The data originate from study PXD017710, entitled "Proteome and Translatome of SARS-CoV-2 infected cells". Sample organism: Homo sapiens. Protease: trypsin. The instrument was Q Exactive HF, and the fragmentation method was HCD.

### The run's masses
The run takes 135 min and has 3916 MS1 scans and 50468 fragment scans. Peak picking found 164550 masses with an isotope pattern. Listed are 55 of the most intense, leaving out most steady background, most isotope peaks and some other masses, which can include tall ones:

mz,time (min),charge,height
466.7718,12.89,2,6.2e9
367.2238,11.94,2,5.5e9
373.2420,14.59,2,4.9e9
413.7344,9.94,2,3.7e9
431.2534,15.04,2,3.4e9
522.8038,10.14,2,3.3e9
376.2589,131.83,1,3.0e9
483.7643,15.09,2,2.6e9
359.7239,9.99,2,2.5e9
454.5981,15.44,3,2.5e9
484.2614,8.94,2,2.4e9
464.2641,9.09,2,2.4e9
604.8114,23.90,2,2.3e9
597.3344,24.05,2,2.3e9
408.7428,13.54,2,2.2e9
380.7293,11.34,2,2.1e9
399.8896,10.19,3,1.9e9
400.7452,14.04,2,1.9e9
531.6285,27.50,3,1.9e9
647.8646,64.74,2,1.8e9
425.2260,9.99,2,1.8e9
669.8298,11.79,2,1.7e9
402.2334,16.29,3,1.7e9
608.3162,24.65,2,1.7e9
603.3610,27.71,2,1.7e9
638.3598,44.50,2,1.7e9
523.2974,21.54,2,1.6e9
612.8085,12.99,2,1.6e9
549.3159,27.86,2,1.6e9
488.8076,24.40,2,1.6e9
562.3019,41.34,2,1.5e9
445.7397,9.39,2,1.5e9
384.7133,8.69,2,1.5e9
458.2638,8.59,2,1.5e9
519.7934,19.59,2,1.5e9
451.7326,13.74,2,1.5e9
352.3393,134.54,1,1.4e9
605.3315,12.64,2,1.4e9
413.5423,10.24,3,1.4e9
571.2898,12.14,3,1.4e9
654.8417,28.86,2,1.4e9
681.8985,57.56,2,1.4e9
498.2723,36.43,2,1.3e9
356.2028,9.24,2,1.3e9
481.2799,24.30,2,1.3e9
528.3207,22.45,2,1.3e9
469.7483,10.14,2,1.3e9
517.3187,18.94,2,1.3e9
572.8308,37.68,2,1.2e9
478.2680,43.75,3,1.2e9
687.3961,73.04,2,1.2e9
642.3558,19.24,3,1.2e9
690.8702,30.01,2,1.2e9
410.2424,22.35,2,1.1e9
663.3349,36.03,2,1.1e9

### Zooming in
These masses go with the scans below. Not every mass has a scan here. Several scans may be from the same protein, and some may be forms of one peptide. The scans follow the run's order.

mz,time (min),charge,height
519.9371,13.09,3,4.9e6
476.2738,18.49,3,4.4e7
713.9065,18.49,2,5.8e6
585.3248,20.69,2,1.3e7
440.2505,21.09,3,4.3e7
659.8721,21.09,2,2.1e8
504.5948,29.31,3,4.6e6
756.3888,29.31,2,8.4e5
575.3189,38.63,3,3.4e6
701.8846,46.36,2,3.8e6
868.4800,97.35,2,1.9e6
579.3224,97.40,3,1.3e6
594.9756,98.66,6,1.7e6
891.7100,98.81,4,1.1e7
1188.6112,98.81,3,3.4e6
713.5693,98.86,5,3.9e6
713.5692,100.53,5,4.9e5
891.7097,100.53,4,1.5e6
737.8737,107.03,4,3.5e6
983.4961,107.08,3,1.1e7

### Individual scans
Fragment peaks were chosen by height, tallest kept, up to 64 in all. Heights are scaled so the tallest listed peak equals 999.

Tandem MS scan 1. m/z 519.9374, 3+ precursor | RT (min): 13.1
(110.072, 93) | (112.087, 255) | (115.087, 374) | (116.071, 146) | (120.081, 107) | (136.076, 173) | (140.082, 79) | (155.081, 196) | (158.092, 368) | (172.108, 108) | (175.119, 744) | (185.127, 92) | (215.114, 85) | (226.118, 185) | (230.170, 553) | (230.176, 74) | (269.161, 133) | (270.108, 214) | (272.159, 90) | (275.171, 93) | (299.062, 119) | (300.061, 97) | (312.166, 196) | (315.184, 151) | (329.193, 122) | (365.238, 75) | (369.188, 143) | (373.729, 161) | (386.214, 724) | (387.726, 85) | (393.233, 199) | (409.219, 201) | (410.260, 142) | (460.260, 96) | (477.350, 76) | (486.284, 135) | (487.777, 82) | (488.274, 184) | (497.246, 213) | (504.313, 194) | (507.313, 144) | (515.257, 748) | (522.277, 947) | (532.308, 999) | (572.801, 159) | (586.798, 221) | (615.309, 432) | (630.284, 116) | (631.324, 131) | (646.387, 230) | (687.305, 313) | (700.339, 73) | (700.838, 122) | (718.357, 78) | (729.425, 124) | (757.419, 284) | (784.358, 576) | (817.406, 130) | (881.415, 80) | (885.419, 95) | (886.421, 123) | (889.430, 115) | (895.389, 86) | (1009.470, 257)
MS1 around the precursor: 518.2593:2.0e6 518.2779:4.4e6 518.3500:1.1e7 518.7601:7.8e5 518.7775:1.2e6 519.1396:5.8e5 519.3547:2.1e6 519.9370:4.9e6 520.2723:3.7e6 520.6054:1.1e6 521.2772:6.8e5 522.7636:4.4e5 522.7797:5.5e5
What each peak is: 175.119: y1 +R, 329.193: y3 +PG, 386.214: y4 +G, 515.257: y5 +E, 630.284: y6 +D, 687.305: y7 +G, 784.358: y8 +P, 1009.470: y10 +PQ, 393.233: b1 +(tmt)-Y, 275.171: b2++ +R, 646.387: b3 +P, 387.726: b4++ +Q, 522.277: b7++ +PGD, 586.798: b8++ +E, 615.309: b9++ +G, 158.092: y1-NH3, 215.114: y2-NH3, 312.166: y3-NH3, 369.188: y4-NH3, 497.246: y5-H2O, 895.389: y9-NH3, 532.308: b2-NH3, 315.184: b3-NH3++, 757.419: b4-NH3, 365.238: a1, 155.081: internal PG, 226.118: internal PQ, 270.108: internal PGD, 112.087: immonium R-NH3, 136.076: immonium Y, 230.170: intact tag
Suggested sequence: (tmt)-YRPQPGDEGPGR - 99%
Source protein: DnaJ homolog subfamily C member 25 (DNAJC25, Q9H1X3)

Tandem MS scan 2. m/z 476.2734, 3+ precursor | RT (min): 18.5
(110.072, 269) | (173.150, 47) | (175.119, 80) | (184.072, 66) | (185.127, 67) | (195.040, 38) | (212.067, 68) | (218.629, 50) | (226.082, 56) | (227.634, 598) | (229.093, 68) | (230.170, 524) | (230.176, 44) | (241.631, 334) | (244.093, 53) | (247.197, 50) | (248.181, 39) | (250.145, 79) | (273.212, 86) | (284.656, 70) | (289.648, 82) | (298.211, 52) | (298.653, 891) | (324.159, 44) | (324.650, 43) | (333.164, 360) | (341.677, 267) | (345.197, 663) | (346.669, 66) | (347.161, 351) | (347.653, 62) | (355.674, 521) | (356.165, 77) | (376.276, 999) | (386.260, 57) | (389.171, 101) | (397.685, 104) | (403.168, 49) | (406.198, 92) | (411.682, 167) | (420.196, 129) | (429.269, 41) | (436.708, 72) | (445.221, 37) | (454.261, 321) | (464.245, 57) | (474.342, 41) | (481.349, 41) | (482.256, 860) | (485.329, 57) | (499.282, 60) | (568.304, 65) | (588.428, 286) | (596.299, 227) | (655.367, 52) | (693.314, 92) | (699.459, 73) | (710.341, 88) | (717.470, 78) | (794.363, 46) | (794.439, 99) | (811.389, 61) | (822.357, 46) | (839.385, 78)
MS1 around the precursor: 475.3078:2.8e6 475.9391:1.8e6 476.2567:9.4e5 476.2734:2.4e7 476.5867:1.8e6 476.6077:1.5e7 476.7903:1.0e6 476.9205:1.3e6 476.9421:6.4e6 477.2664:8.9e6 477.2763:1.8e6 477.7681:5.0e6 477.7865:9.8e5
What each peak is: 376.276: y1 +K(tmt), 588.428: y3 +IV, 717.470: y4 +E, 345.197: b1 +(tmt)-D, 482.256: b2 +H, 241.631: b2++, 596.299: b3 +N, 298.653: b3++, 710.341: b4 +N, 355.674: b4++, 839.385: b5 +E, 420.196: b5++, 699.459: y4-H2O, 464.245: b2-H2O, 289.648: b3-H2O++, 693.314: b4-NH3, 346.669: b4-H2O++, 347.161: b4-NH3++, 822.357: b5-NH3, 411.682: b5-NH3++, 454.261: a2, 568.304: a3, 811.389: a5, 226.082: internal NE-H2O, 229.093: internal NN, 244.093: internal NE, 110.072: immonium H, 230.170: intact tag
Suggested sequence: (tmt)-DHNNEIVK(tmt) - 99%
Source protein: Ras GTPase-activating-like protein IQGAP2 (IQGAP2, Q13576)

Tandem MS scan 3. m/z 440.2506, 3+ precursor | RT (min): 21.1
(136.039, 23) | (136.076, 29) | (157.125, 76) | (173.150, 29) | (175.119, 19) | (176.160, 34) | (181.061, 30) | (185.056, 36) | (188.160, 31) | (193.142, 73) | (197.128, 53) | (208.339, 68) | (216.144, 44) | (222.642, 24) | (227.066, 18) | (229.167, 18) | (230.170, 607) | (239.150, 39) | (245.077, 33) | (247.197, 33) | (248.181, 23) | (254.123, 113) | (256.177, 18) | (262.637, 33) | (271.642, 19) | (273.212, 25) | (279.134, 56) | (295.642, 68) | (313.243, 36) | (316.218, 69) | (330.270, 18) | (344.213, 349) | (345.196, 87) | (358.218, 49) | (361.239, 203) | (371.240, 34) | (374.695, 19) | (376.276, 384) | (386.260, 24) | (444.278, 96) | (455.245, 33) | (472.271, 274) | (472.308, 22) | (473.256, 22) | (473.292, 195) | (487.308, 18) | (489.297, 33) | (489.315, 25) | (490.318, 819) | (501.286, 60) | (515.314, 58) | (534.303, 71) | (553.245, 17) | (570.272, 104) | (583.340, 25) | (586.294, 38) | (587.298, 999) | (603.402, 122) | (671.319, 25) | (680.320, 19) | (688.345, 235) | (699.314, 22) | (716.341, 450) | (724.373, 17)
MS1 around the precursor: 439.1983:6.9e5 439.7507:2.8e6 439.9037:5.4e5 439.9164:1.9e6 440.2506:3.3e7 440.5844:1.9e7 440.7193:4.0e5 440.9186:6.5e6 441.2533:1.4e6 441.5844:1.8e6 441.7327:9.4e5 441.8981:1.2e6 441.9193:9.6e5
What each peak is: 376.276: y1 +K(tmt), 490.318: y2 +N, 603.402: y3 +I, 344.213: b1 +(tmt)-N, 472.271: b2 +Q, 587.298: b3 +D, 716.341: b4 +E, 472.308: y2-H2O, 473.292: y2-NH3, 455.245: b2-NH3, 570.272: b3-NH3, 699.314: b4-NH3, 316.218: a1, 444.278: a2, 688.345: a4, 227.066: internal DE-H2O, 245.077: internal DE, 230.170: intact tag
Suggested sequence: (tmt)-NQDEINK(tmt) - 99%
Source protein: Protein TFG (TFG, Q92734)

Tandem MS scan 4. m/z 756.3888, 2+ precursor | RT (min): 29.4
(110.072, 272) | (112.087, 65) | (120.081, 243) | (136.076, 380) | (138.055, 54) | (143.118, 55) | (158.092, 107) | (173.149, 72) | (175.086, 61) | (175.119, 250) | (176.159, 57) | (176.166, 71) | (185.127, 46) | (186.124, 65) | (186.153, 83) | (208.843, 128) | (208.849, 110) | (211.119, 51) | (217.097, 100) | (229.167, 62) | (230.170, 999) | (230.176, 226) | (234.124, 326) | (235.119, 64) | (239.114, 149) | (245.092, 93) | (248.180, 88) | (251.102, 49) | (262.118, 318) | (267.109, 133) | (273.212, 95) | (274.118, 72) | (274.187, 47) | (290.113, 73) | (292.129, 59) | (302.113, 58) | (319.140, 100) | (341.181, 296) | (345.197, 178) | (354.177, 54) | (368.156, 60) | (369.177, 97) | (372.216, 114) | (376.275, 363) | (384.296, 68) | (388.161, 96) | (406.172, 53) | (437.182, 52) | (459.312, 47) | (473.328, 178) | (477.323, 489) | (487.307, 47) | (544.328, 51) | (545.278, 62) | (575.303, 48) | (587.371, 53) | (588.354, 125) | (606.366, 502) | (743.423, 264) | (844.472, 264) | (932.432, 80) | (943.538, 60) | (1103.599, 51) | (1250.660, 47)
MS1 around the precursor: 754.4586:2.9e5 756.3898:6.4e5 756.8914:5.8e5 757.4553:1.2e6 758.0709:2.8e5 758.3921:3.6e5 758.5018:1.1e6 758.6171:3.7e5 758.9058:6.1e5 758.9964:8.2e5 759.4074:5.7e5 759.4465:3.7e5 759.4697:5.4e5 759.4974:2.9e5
What each peak is: 376.275: y1 +K(tmt), 477.323: y2 +T, 606.366: y3 +E, 743.423: y4 +H, 844.472: y5 +T, 943.538: y6 +V, 1250.660: y9 +GSY, 262.118: b2 +NF, 319.140: b3 +G, 406.172: b4 +S, 459.312: y2-H2O, 588.354: y3-H2O, 245.092: b2-NH3, 302.113: b3-NH3, 388.161: b4-H2O, 234.124: a2, 211.119: internal TH-CO, 239.114: internal TH, 251.102: internal SY, 267.109: internal HE, 274.118: internal FGS-H2O, 292.129: internal FGS, 368.156: internal THE, 110.072: immonium H, 120.081: immonium F, 136.076: immonium Y, 230.170: intact tag
Suggested sequence: NFGSYVTHETK(tmt) - 99%
Source protein: Dynein light chain 1, cytoplasmic (DYNLL1, P63167) (or a close relative)

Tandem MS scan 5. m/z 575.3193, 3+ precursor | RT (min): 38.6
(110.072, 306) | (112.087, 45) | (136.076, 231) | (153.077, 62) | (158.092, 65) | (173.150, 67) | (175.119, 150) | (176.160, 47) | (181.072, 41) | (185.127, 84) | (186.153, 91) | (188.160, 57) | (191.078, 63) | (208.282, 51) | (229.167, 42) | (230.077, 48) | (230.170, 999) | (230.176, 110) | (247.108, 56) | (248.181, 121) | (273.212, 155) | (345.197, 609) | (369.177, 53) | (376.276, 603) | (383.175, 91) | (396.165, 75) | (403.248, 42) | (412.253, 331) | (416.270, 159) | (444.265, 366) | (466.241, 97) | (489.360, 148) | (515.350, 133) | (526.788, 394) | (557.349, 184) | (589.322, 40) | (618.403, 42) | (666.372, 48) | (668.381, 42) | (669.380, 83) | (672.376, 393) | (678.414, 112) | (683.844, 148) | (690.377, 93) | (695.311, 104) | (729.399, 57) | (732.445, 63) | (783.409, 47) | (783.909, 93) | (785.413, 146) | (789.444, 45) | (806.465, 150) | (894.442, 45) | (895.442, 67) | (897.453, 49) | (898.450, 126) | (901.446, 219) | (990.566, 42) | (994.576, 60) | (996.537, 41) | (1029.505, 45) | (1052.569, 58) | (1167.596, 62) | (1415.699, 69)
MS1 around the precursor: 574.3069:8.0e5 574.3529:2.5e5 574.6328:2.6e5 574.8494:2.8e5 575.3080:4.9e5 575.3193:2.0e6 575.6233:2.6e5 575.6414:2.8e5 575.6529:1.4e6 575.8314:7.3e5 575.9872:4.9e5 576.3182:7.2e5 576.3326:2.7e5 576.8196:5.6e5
What each peak is: 376.276: y1 +K(tmt), 412.253: y4++ +QYR, 1052.569: y7 +GGD, 526.788: y7++, 1167.596: y8 +D, 690.377: y10++ +VI, 345.197: b1 +(tmt)-D, 444.265: b2 +V, 557.349: b3 +I, 672.376: b4 +D, 729.399: b5 +G, 901.446: b7 +GD, 1029.505: b8 +Q, 515.350: y2-NH3, 678.414: y3-NH3, 806.465: y4-NH3, 416.270: a2, 230.077: internal DGG, 112.087: immonium R-NH3, 136.076: immonium Y, 230.170: intact tag
Suggested sequence: (tmt)-DVIDGGDQYRK(tmt) - 99%
Source protein: Mitochondrial ribonuclease P catalytic subunit (PRORP, O15091)

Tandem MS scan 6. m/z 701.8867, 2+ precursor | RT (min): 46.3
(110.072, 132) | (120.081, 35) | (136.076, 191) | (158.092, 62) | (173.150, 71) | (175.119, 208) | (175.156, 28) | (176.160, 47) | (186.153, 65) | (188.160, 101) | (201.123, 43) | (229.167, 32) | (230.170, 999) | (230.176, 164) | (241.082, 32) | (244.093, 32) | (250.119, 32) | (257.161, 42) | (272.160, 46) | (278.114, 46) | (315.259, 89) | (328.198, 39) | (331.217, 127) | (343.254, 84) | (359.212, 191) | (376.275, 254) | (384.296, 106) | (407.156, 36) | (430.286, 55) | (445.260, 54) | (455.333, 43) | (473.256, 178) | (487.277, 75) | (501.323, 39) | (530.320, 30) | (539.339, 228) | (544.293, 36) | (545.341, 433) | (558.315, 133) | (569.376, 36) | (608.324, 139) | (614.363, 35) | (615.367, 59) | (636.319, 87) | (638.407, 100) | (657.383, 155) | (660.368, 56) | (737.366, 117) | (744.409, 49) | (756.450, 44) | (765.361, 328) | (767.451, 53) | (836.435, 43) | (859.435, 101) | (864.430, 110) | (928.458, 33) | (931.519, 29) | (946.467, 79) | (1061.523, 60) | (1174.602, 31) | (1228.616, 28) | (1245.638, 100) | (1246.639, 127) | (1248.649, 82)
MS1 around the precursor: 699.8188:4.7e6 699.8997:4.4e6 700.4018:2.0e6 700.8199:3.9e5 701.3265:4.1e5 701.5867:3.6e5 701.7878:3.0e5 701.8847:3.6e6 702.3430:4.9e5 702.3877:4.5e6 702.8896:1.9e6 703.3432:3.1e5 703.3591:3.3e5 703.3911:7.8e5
What each peak is: 376.275: y1 +K(tmt), 539.339: y2 +Y, 638.407: y3 +V, 767.451: y4 +E, 359.212: b1 +(tmt)-E, 473.256: b2 +N, 636.319: b3 +Y, 765.361: b4 +E, 864.430: b5 +V, 331.217: a1, 445.260: a2, 608.324: a3, 737.366: a4, 836.435: a5, 407.156: internal NYE, 136.076: immonium Y, 230.170: intact tag
Suggested sequence: (tmt)-ENYEVYK(tmt) - 99%
Source protein: DnaJ homolog subfamily C member 25 (DNAJC25, Q9H1X3)

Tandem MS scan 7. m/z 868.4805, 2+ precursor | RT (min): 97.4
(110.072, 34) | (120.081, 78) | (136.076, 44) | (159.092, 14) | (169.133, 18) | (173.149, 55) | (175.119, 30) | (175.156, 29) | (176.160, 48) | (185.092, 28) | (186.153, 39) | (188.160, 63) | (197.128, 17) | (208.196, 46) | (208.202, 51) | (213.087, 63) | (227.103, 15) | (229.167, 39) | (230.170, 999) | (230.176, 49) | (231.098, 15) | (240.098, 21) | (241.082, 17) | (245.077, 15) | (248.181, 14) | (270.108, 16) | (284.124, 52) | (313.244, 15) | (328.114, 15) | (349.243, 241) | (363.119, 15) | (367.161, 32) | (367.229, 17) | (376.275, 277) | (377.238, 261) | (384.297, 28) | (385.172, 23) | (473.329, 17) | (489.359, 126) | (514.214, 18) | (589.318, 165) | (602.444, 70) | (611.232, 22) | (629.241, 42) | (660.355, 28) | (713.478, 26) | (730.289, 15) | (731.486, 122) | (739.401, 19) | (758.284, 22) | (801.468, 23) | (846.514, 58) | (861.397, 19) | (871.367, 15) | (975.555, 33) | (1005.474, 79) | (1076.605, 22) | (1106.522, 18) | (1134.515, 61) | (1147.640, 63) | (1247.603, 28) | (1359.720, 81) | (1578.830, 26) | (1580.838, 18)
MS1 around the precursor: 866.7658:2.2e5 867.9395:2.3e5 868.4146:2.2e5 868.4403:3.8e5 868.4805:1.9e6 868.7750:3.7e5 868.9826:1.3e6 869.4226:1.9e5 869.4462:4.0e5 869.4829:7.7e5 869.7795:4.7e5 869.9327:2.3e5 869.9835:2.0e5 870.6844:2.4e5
What each peak is: 376.275: y1 +K(tmt), 489.359: y2 +L, 602.444: y3 +L, 731.486: y4 +E, 846.514: y5 +D, 975.555: y6 +E, 1076.605: y7 +T, 1147.640: y8 +A, 1359.720: y10 +PD, 377.238: b1 +(tmt)-F, 589.318: b3 +PD, 660.355: b4 +A, 1005.474: b7 +TED, 1134.515: b8 +E, 1247.603: b9 +L, 713.478: y4-H2O, 349.243: a1, 1106.522: a8, 185.092: internal PD-CO, 213.087: internal PD, 231.098: internal TE, 245.077: internal ED, 284.124: internal PDA, 385.172: internal PDAT, 514.214: internal PDATE, 629.241: internal PDATED, 120.081: immonium F, 230.170: intact tag
Suggested sequence: (tmt)-FPDATEDELLK(tmt) - 99%
Source protein: Ras GTPase-activating-like protein IQGAP2 (IQGAP2, Q13576)

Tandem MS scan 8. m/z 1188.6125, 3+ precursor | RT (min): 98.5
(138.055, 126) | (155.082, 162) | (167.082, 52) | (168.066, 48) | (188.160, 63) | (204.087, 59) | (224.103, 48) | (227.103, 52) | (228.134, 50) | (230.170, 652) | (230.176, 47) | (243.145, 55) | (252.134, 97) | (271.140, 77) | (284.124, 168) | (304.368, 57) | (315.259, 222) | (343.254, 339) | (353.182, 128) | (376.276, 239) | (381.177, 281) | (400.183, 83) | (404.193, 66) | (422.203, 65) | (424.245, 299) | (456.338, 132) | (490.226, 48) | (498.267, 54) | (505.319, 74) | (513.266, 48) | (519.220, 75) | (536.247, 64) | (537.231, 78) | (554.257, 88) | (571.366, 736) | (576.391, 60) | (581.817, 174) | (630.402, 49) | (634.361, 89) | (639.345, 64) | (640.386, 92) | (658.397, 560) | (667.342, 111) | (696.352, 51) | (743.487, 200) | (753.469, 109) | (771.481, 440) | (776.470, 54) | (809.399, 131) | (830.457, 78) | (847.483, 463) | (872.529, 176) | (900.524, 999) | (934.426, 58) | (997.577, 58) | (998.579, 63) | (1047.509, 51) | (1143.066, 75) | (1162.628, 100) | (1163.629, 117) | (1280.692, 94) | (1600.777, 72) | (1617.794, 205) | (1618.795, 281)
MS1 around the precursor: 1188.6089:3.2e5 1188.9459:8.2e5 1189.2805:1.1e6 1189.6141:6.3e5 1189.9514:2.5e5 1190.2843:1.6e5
What each peak is: 376.276: y1 +K(tmt), 505.319: y2 +E, 634.361: y3 +E, 847.483: y5 +GR, 424.245: y5++, 1162.628: y8 +TVD, 581.817: y8++, 696.352: y10++ +ND, 1617.794: y12 +PE, 809.399: y12++, 343.254: b1 +(tmt)-L, 456.338: b2 +L, 571.366: b3 +D, 658.397: b4 +S, 771.481: b5 +L, 900.524: b6 +E, 997.577: b7 +P, 1280.692: b10 +PGE, 830.457: y5-NH3, 1600.777: y12-NH3, 640.386: b4-H2O, 753.469: b5-H2O, 315.259: a1, 630.402: a4, 743.487: a5, 872.529: a6, 155.082: internal PG, 227.103: internal EP, 228.134: internal NI, 252.134: internal PPG, 284.124: internal PGE, 381.177: internal EPPG, 400.183: internal PSTN, 513.266: internal PSTNI, 554.257: internal PGPSTN, 230.170: intact tag, 998.579: b7 iso1, 1163.629: y8 iso1, 1618.795: y12 iso1
Suggested sequence: (tmt)-LLDSLEPPGEPGPSTNIPENDTVDGREEK(tmt) - 99%
Source protein: Protein TFG (TFG, Q92734)

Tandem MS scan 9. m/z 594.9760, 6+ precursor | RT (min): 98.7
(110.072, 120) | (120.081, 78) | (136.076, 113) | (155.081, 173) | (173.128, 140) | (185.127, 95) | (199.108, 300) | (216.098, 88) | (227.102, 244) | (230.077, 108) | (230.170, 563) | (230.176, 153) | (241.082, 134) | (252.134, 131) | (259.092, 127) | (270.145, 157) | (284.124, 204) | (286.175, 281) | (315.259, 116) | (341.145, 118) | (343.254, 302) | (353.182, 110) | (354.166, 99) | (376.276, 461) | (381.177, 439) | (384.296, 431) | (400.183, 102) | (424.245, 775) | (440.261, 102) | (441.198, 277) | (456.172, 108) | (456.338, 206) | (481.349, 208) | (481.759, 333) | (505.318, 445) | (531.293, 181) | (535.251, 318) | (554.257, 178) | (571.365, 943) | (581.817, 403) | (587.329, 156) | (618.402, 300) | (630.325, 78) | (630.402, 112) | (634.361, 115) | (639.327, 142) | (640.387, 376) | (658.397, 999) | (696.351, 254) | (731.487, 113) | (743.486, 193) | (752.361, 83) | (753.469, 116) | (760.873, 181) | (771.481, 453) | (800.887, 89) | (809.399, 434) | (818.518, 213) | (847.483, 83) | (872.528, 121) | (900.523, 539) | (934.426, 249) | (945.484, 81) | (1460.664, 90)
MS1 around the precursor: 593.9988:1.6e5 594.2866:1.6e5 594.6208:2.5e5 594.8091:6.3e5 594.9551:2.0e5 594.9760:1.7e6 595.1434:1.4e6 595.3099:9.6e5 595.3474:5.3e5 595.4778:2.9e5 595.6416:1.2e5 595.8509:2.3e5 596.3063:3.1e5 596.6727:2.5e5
What each peak is: 376.276: y1 +K(tmt), 505.318: y2 +E, 634.361: y3 +E, 847.483: y5 +GR, 424.245: y5++, 481.759: y6++ +D, 531.293: y7++ +V, 581.817: y8++ +T, 639.327: y9++ +D, 696.351: y10++ +N, 760.873: y11++ +E, 809.399: y12++ +P, 343.254: b1 +(tmt)-L, 456.338: b2 +L, 571.365: b3 +D, 658.397: b4 +S, 771.481: b5 +L, 900.523: b6 +E, 945.484: y6-NH3, 630.325: y9-H2O++, 752.361: y11-NH3++, 800.887: y12-NH3++, 640.387: b4-H2O, 753.469: b5-H2O, 315.259: a1, 630.402: a4, 743.486: a5, 872.528: a6, 155.081: internal PG, 199.108: internal EP-CO, 216.098: internal TN, 227.102: internal EP, 230.077: internal ND, 241.082: internal EE-H2O, 252.134: internal PPG, 259.092: internal EE, 284.124: internal PGE, 341.145: internal PEN, 381.177: internal EPPG, 400.183: internal PSTN, 456.172: internal PEND, 535.251: internal PPGEPG, 554.257: internal PGPSTN, 230.170: intact tag
Suggested sequence: (tmt)-LLDSLEPPGEPGPSTNIPENDTVDGREEK(tmt) picked at isotope +1 - 98%
Source protein: Protein TFG (TFG, Q92734)

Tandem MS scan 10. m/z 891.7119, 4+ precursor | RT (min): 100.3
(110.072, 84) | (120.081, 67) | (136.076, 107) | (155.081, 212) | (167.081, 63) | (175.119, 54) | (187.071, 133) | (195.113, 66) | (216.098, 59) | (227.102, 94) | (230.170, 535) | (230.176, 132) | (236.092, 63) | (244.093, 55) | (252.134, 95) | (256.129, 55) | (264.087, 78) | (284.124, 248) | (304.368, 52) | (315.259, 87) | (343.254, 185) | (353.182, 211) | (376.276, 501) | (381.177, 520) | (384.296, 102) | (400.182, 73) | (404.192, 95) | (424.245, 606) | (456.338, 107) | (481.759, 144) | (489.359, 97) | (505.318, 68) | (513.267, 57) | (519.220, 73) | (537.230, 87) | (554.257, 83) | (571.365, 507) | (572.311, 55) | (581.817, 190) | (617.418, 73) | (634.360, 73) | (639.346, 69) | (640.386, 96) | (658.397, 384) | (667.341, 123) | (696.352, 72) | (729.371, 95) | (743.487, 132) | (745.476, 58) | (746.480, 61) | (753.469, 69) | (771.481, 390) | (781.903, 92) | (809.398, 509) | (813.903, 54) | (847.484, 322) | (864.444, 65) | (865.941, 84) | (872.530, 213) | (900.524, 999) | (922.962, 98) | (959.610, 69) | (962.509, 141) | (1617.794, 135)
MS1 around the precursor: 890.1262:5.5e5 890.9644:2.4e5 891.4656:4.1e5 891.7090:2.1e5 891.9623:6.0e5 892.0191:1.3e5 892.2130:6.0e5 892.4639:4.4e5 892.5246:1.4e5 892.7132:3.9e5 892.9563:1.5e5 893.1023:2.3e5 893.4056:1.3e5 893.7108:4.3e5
Same neutral mass as scan 8, in a different charge state, but 2 min later. Shared peaks include scan 8's y2, y3, y5, y5++, y8++, y10++, y12 and y12++.
What each peak is: 376.276: y1 +K(tmt), 505.318: y2 +E, 634.360: y3 +E, 847.484: y5 +GR, 424.245: y5++, 962.509: y6 +D, 481.759: y6++, 581.817: y8++ +TV, 696.352: y10++ +ND, 1617.794: y12 +PE, 809.398: y12++, 865.941: y13++ +I, 922.962: y14++ +N, 343.254: b1 +(tmt)-L, 456.338: b2 +L, 571.365: b3 +D, 658.397: b4 +S, 771.481: b5 +L, 900.524: b6 +E, 640.386: b4-H2O, 753.469: b5-H2O, 315.259: a1, 743.487: a5, 872.530: a6, 155.081: internal PG, 187.071: internal GE, 195.113: internal PP, 216.098: internal TN, 227.102: internal EP, 244.093: internal EN, 252.134: internal PPG, 284.124: internal PGE, 381.177: internal EPPG, 400.182: internal PSTN, 513.267: internal PSTNI, 554.257: internal PGPSTN, 230.170: intact tag
Suggested sequence: (tmt)-LLDSLEPPGEPGPSTNIPENDTVDGREEK(tmt) - 99%
Source protein: Protein TFG (TFG, Q92734)

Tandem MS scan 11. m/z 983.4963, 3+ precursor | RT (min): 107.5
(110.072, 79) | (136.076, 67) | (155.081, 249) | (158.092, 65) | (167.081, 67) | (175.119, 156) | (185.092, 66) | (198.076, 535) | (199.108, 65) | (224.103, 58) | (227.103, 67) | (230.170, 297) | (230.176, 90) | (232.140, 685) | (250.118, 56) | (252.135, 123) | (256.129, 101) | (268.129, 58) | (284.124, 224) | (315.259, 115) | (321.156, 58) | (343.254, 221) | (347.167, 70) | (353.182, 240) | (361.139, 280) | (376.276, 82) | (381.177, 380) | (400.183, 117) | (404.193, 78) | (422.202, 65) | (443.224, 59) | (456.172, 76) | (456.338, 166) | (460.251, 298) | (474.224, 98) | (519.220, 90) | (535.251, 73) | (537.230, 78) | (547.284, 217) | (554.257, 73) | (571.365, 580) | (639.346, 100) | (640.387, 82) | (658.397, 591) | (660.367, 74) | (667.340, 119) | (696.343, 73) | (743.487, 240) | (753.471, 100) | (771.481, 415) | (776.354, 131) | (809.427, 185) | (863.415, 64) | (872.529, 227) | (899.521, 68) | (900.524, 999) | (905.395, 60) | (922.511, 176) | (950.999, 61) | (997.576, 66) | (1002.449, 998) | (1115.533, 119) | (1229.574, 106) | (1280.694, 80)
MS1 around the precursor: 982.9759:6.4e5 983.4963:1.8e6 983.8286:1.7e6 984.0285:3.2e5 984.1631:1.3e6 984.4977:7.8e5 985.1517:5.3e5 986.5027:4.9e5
Against scan 8, the neutral mass is about 615.35 Da lighter. Shared peaks include scan 8's b1, b2, b3, b4, b5, b6, b7 and b10. Shifted by that mass: that scan's y5 to 232.140 (y2 here), y8 to 547.284 (y5 here), y12 to 1002.449 (y9 here).
What each peak is: 175.119: y1 +R, 232.140: y2 +G, 347.167: y3 +D, 547.284: y5 +TV, 776.354: y7 +ND, 905.395: y8 +E, 1002.449: y9 +P, 1115.533: y10 +I, 1229.574: y11 +N, 343.254: b1 +(tmt)-L, 456.338: b2 +L, 571.365: b3 +D, 658.397: b4 +S, 771.481: b5 +L, 900.524: b6 +E, 997.576: b7 +P, 1280.694: b10 +PGE, 158.092: y1-NH3, 640.387: b4-H2O, 753.471: b5-H2O, 315.259: a1, 743.487: a5, 872.529: a6, 155.081: internal PG, 167.081: internal PS-H2O, 185.092: internal PS, 199.108: internal EP-CO, 227.103: internal EP, 252.135: internal PPG, 284.124: internal PGE, 381.177: internal EPPG, 400.183: internal PSTN, 456.172: internal PEND, 535.251: internal PPGEPG, 554.257: internal PGPSTN, 230.170: intact tag
Suggested sequence: (tmt)-LLDSLEPPGEPGPSTNIPENDTVDGR - 99%
Source protein: Protein TFG (TFG, Q92734)

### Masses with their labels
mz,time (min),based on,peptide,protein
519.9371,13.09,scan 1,(tmt)-YRPQPGDEGPGR,DNAJC25
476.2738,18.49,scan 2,(tmt)-DHNNEIVK(tmt),IQGAP2
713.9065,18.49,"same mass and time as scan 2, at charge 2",(tmt)-DHNNEIVK(tmt),IQGAP2
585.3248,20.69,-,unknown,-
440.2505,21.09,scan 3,(tmt)-NQDEINK(tmt),TFG
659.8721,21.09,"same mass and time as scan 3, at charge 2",(tmt)-NQDEINK(tmt),TFG
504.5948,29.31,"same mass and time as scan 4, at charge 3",NFGSYVTHETK(tmt),DYNLL1 (or a close relative)
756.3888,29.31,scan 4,NFGSYVTHETK(tmt),DYNLL1 (or a close relative)
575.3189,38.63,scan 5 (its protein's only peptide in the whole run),(tmt)-DVIDGGDQYRK(tmt),PRORP (rests on one peptide)
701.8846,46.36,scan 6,(tmt)-ENYEVYK(tmt),DNAJC25
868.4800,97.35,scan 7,(tmt)-FPDATEDELLK(tmt),IQGAP2
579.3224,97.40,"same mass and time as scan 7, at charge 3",(tmt)-FPDATEDELLK(tmt),IQGAP2
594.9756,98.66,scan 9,(tmt)-LLDSLEPPGEPGPSTNIPENDTVDGREEK(tmt) picked at isotope +1,TFG
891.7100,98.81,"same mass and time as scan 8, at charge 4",(tmt)-LLDSLEPPGEPGPSTNIPENDTVDGREEK(tmt),TFG
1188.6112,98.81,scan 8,(tmt)-LLDSLEPPGEPGPSTNIPENDTVDGREEK(tmt),TFG
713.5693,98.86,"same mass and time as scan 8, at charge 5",(tmt)-LLDSLEPPGEPGPSTNIPENDTVDGREEK(tmt),TFG
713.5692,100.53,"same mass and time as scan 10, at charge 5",(tmt)-LLDSLEPPGEPGPSTNIPENDTVDGREEK(tmt),TFG
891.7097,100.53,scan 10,(tmt)-LLDSLEPPGEPGPSTNIPENDTVDGREEK(tmt),TFG
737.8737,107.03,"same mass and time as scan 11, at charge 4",(tmt)-LLDSLEPPGEPGPSTNIPENDTVDGR,TFG
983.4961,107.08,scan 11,(tmt)-LLDSLEPPGEPGPSTNIPENDTVDGR,TFG

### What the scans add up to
- Scans 1 and 6: 2 peptides of DnaJ homolog subfamily C member 25 (DNAJC25, Q9H1X3). These scans cover residues 81-92 and 317-323 of its 360 residues.
- Scans 2 and 7: 2 peptides of Ras GTPase-activating-like protein IQGAP2 (IQGAP2, Q13576). These scans cover residues 749-756 and 1088-1098 of its 1575 residues.
- Scans 3, 8, 9, 10 and 11: 3 peptides of Protein TFG (TFG, Q92734). These scans cover residues 119-147 and 173-179 of its 400 residues.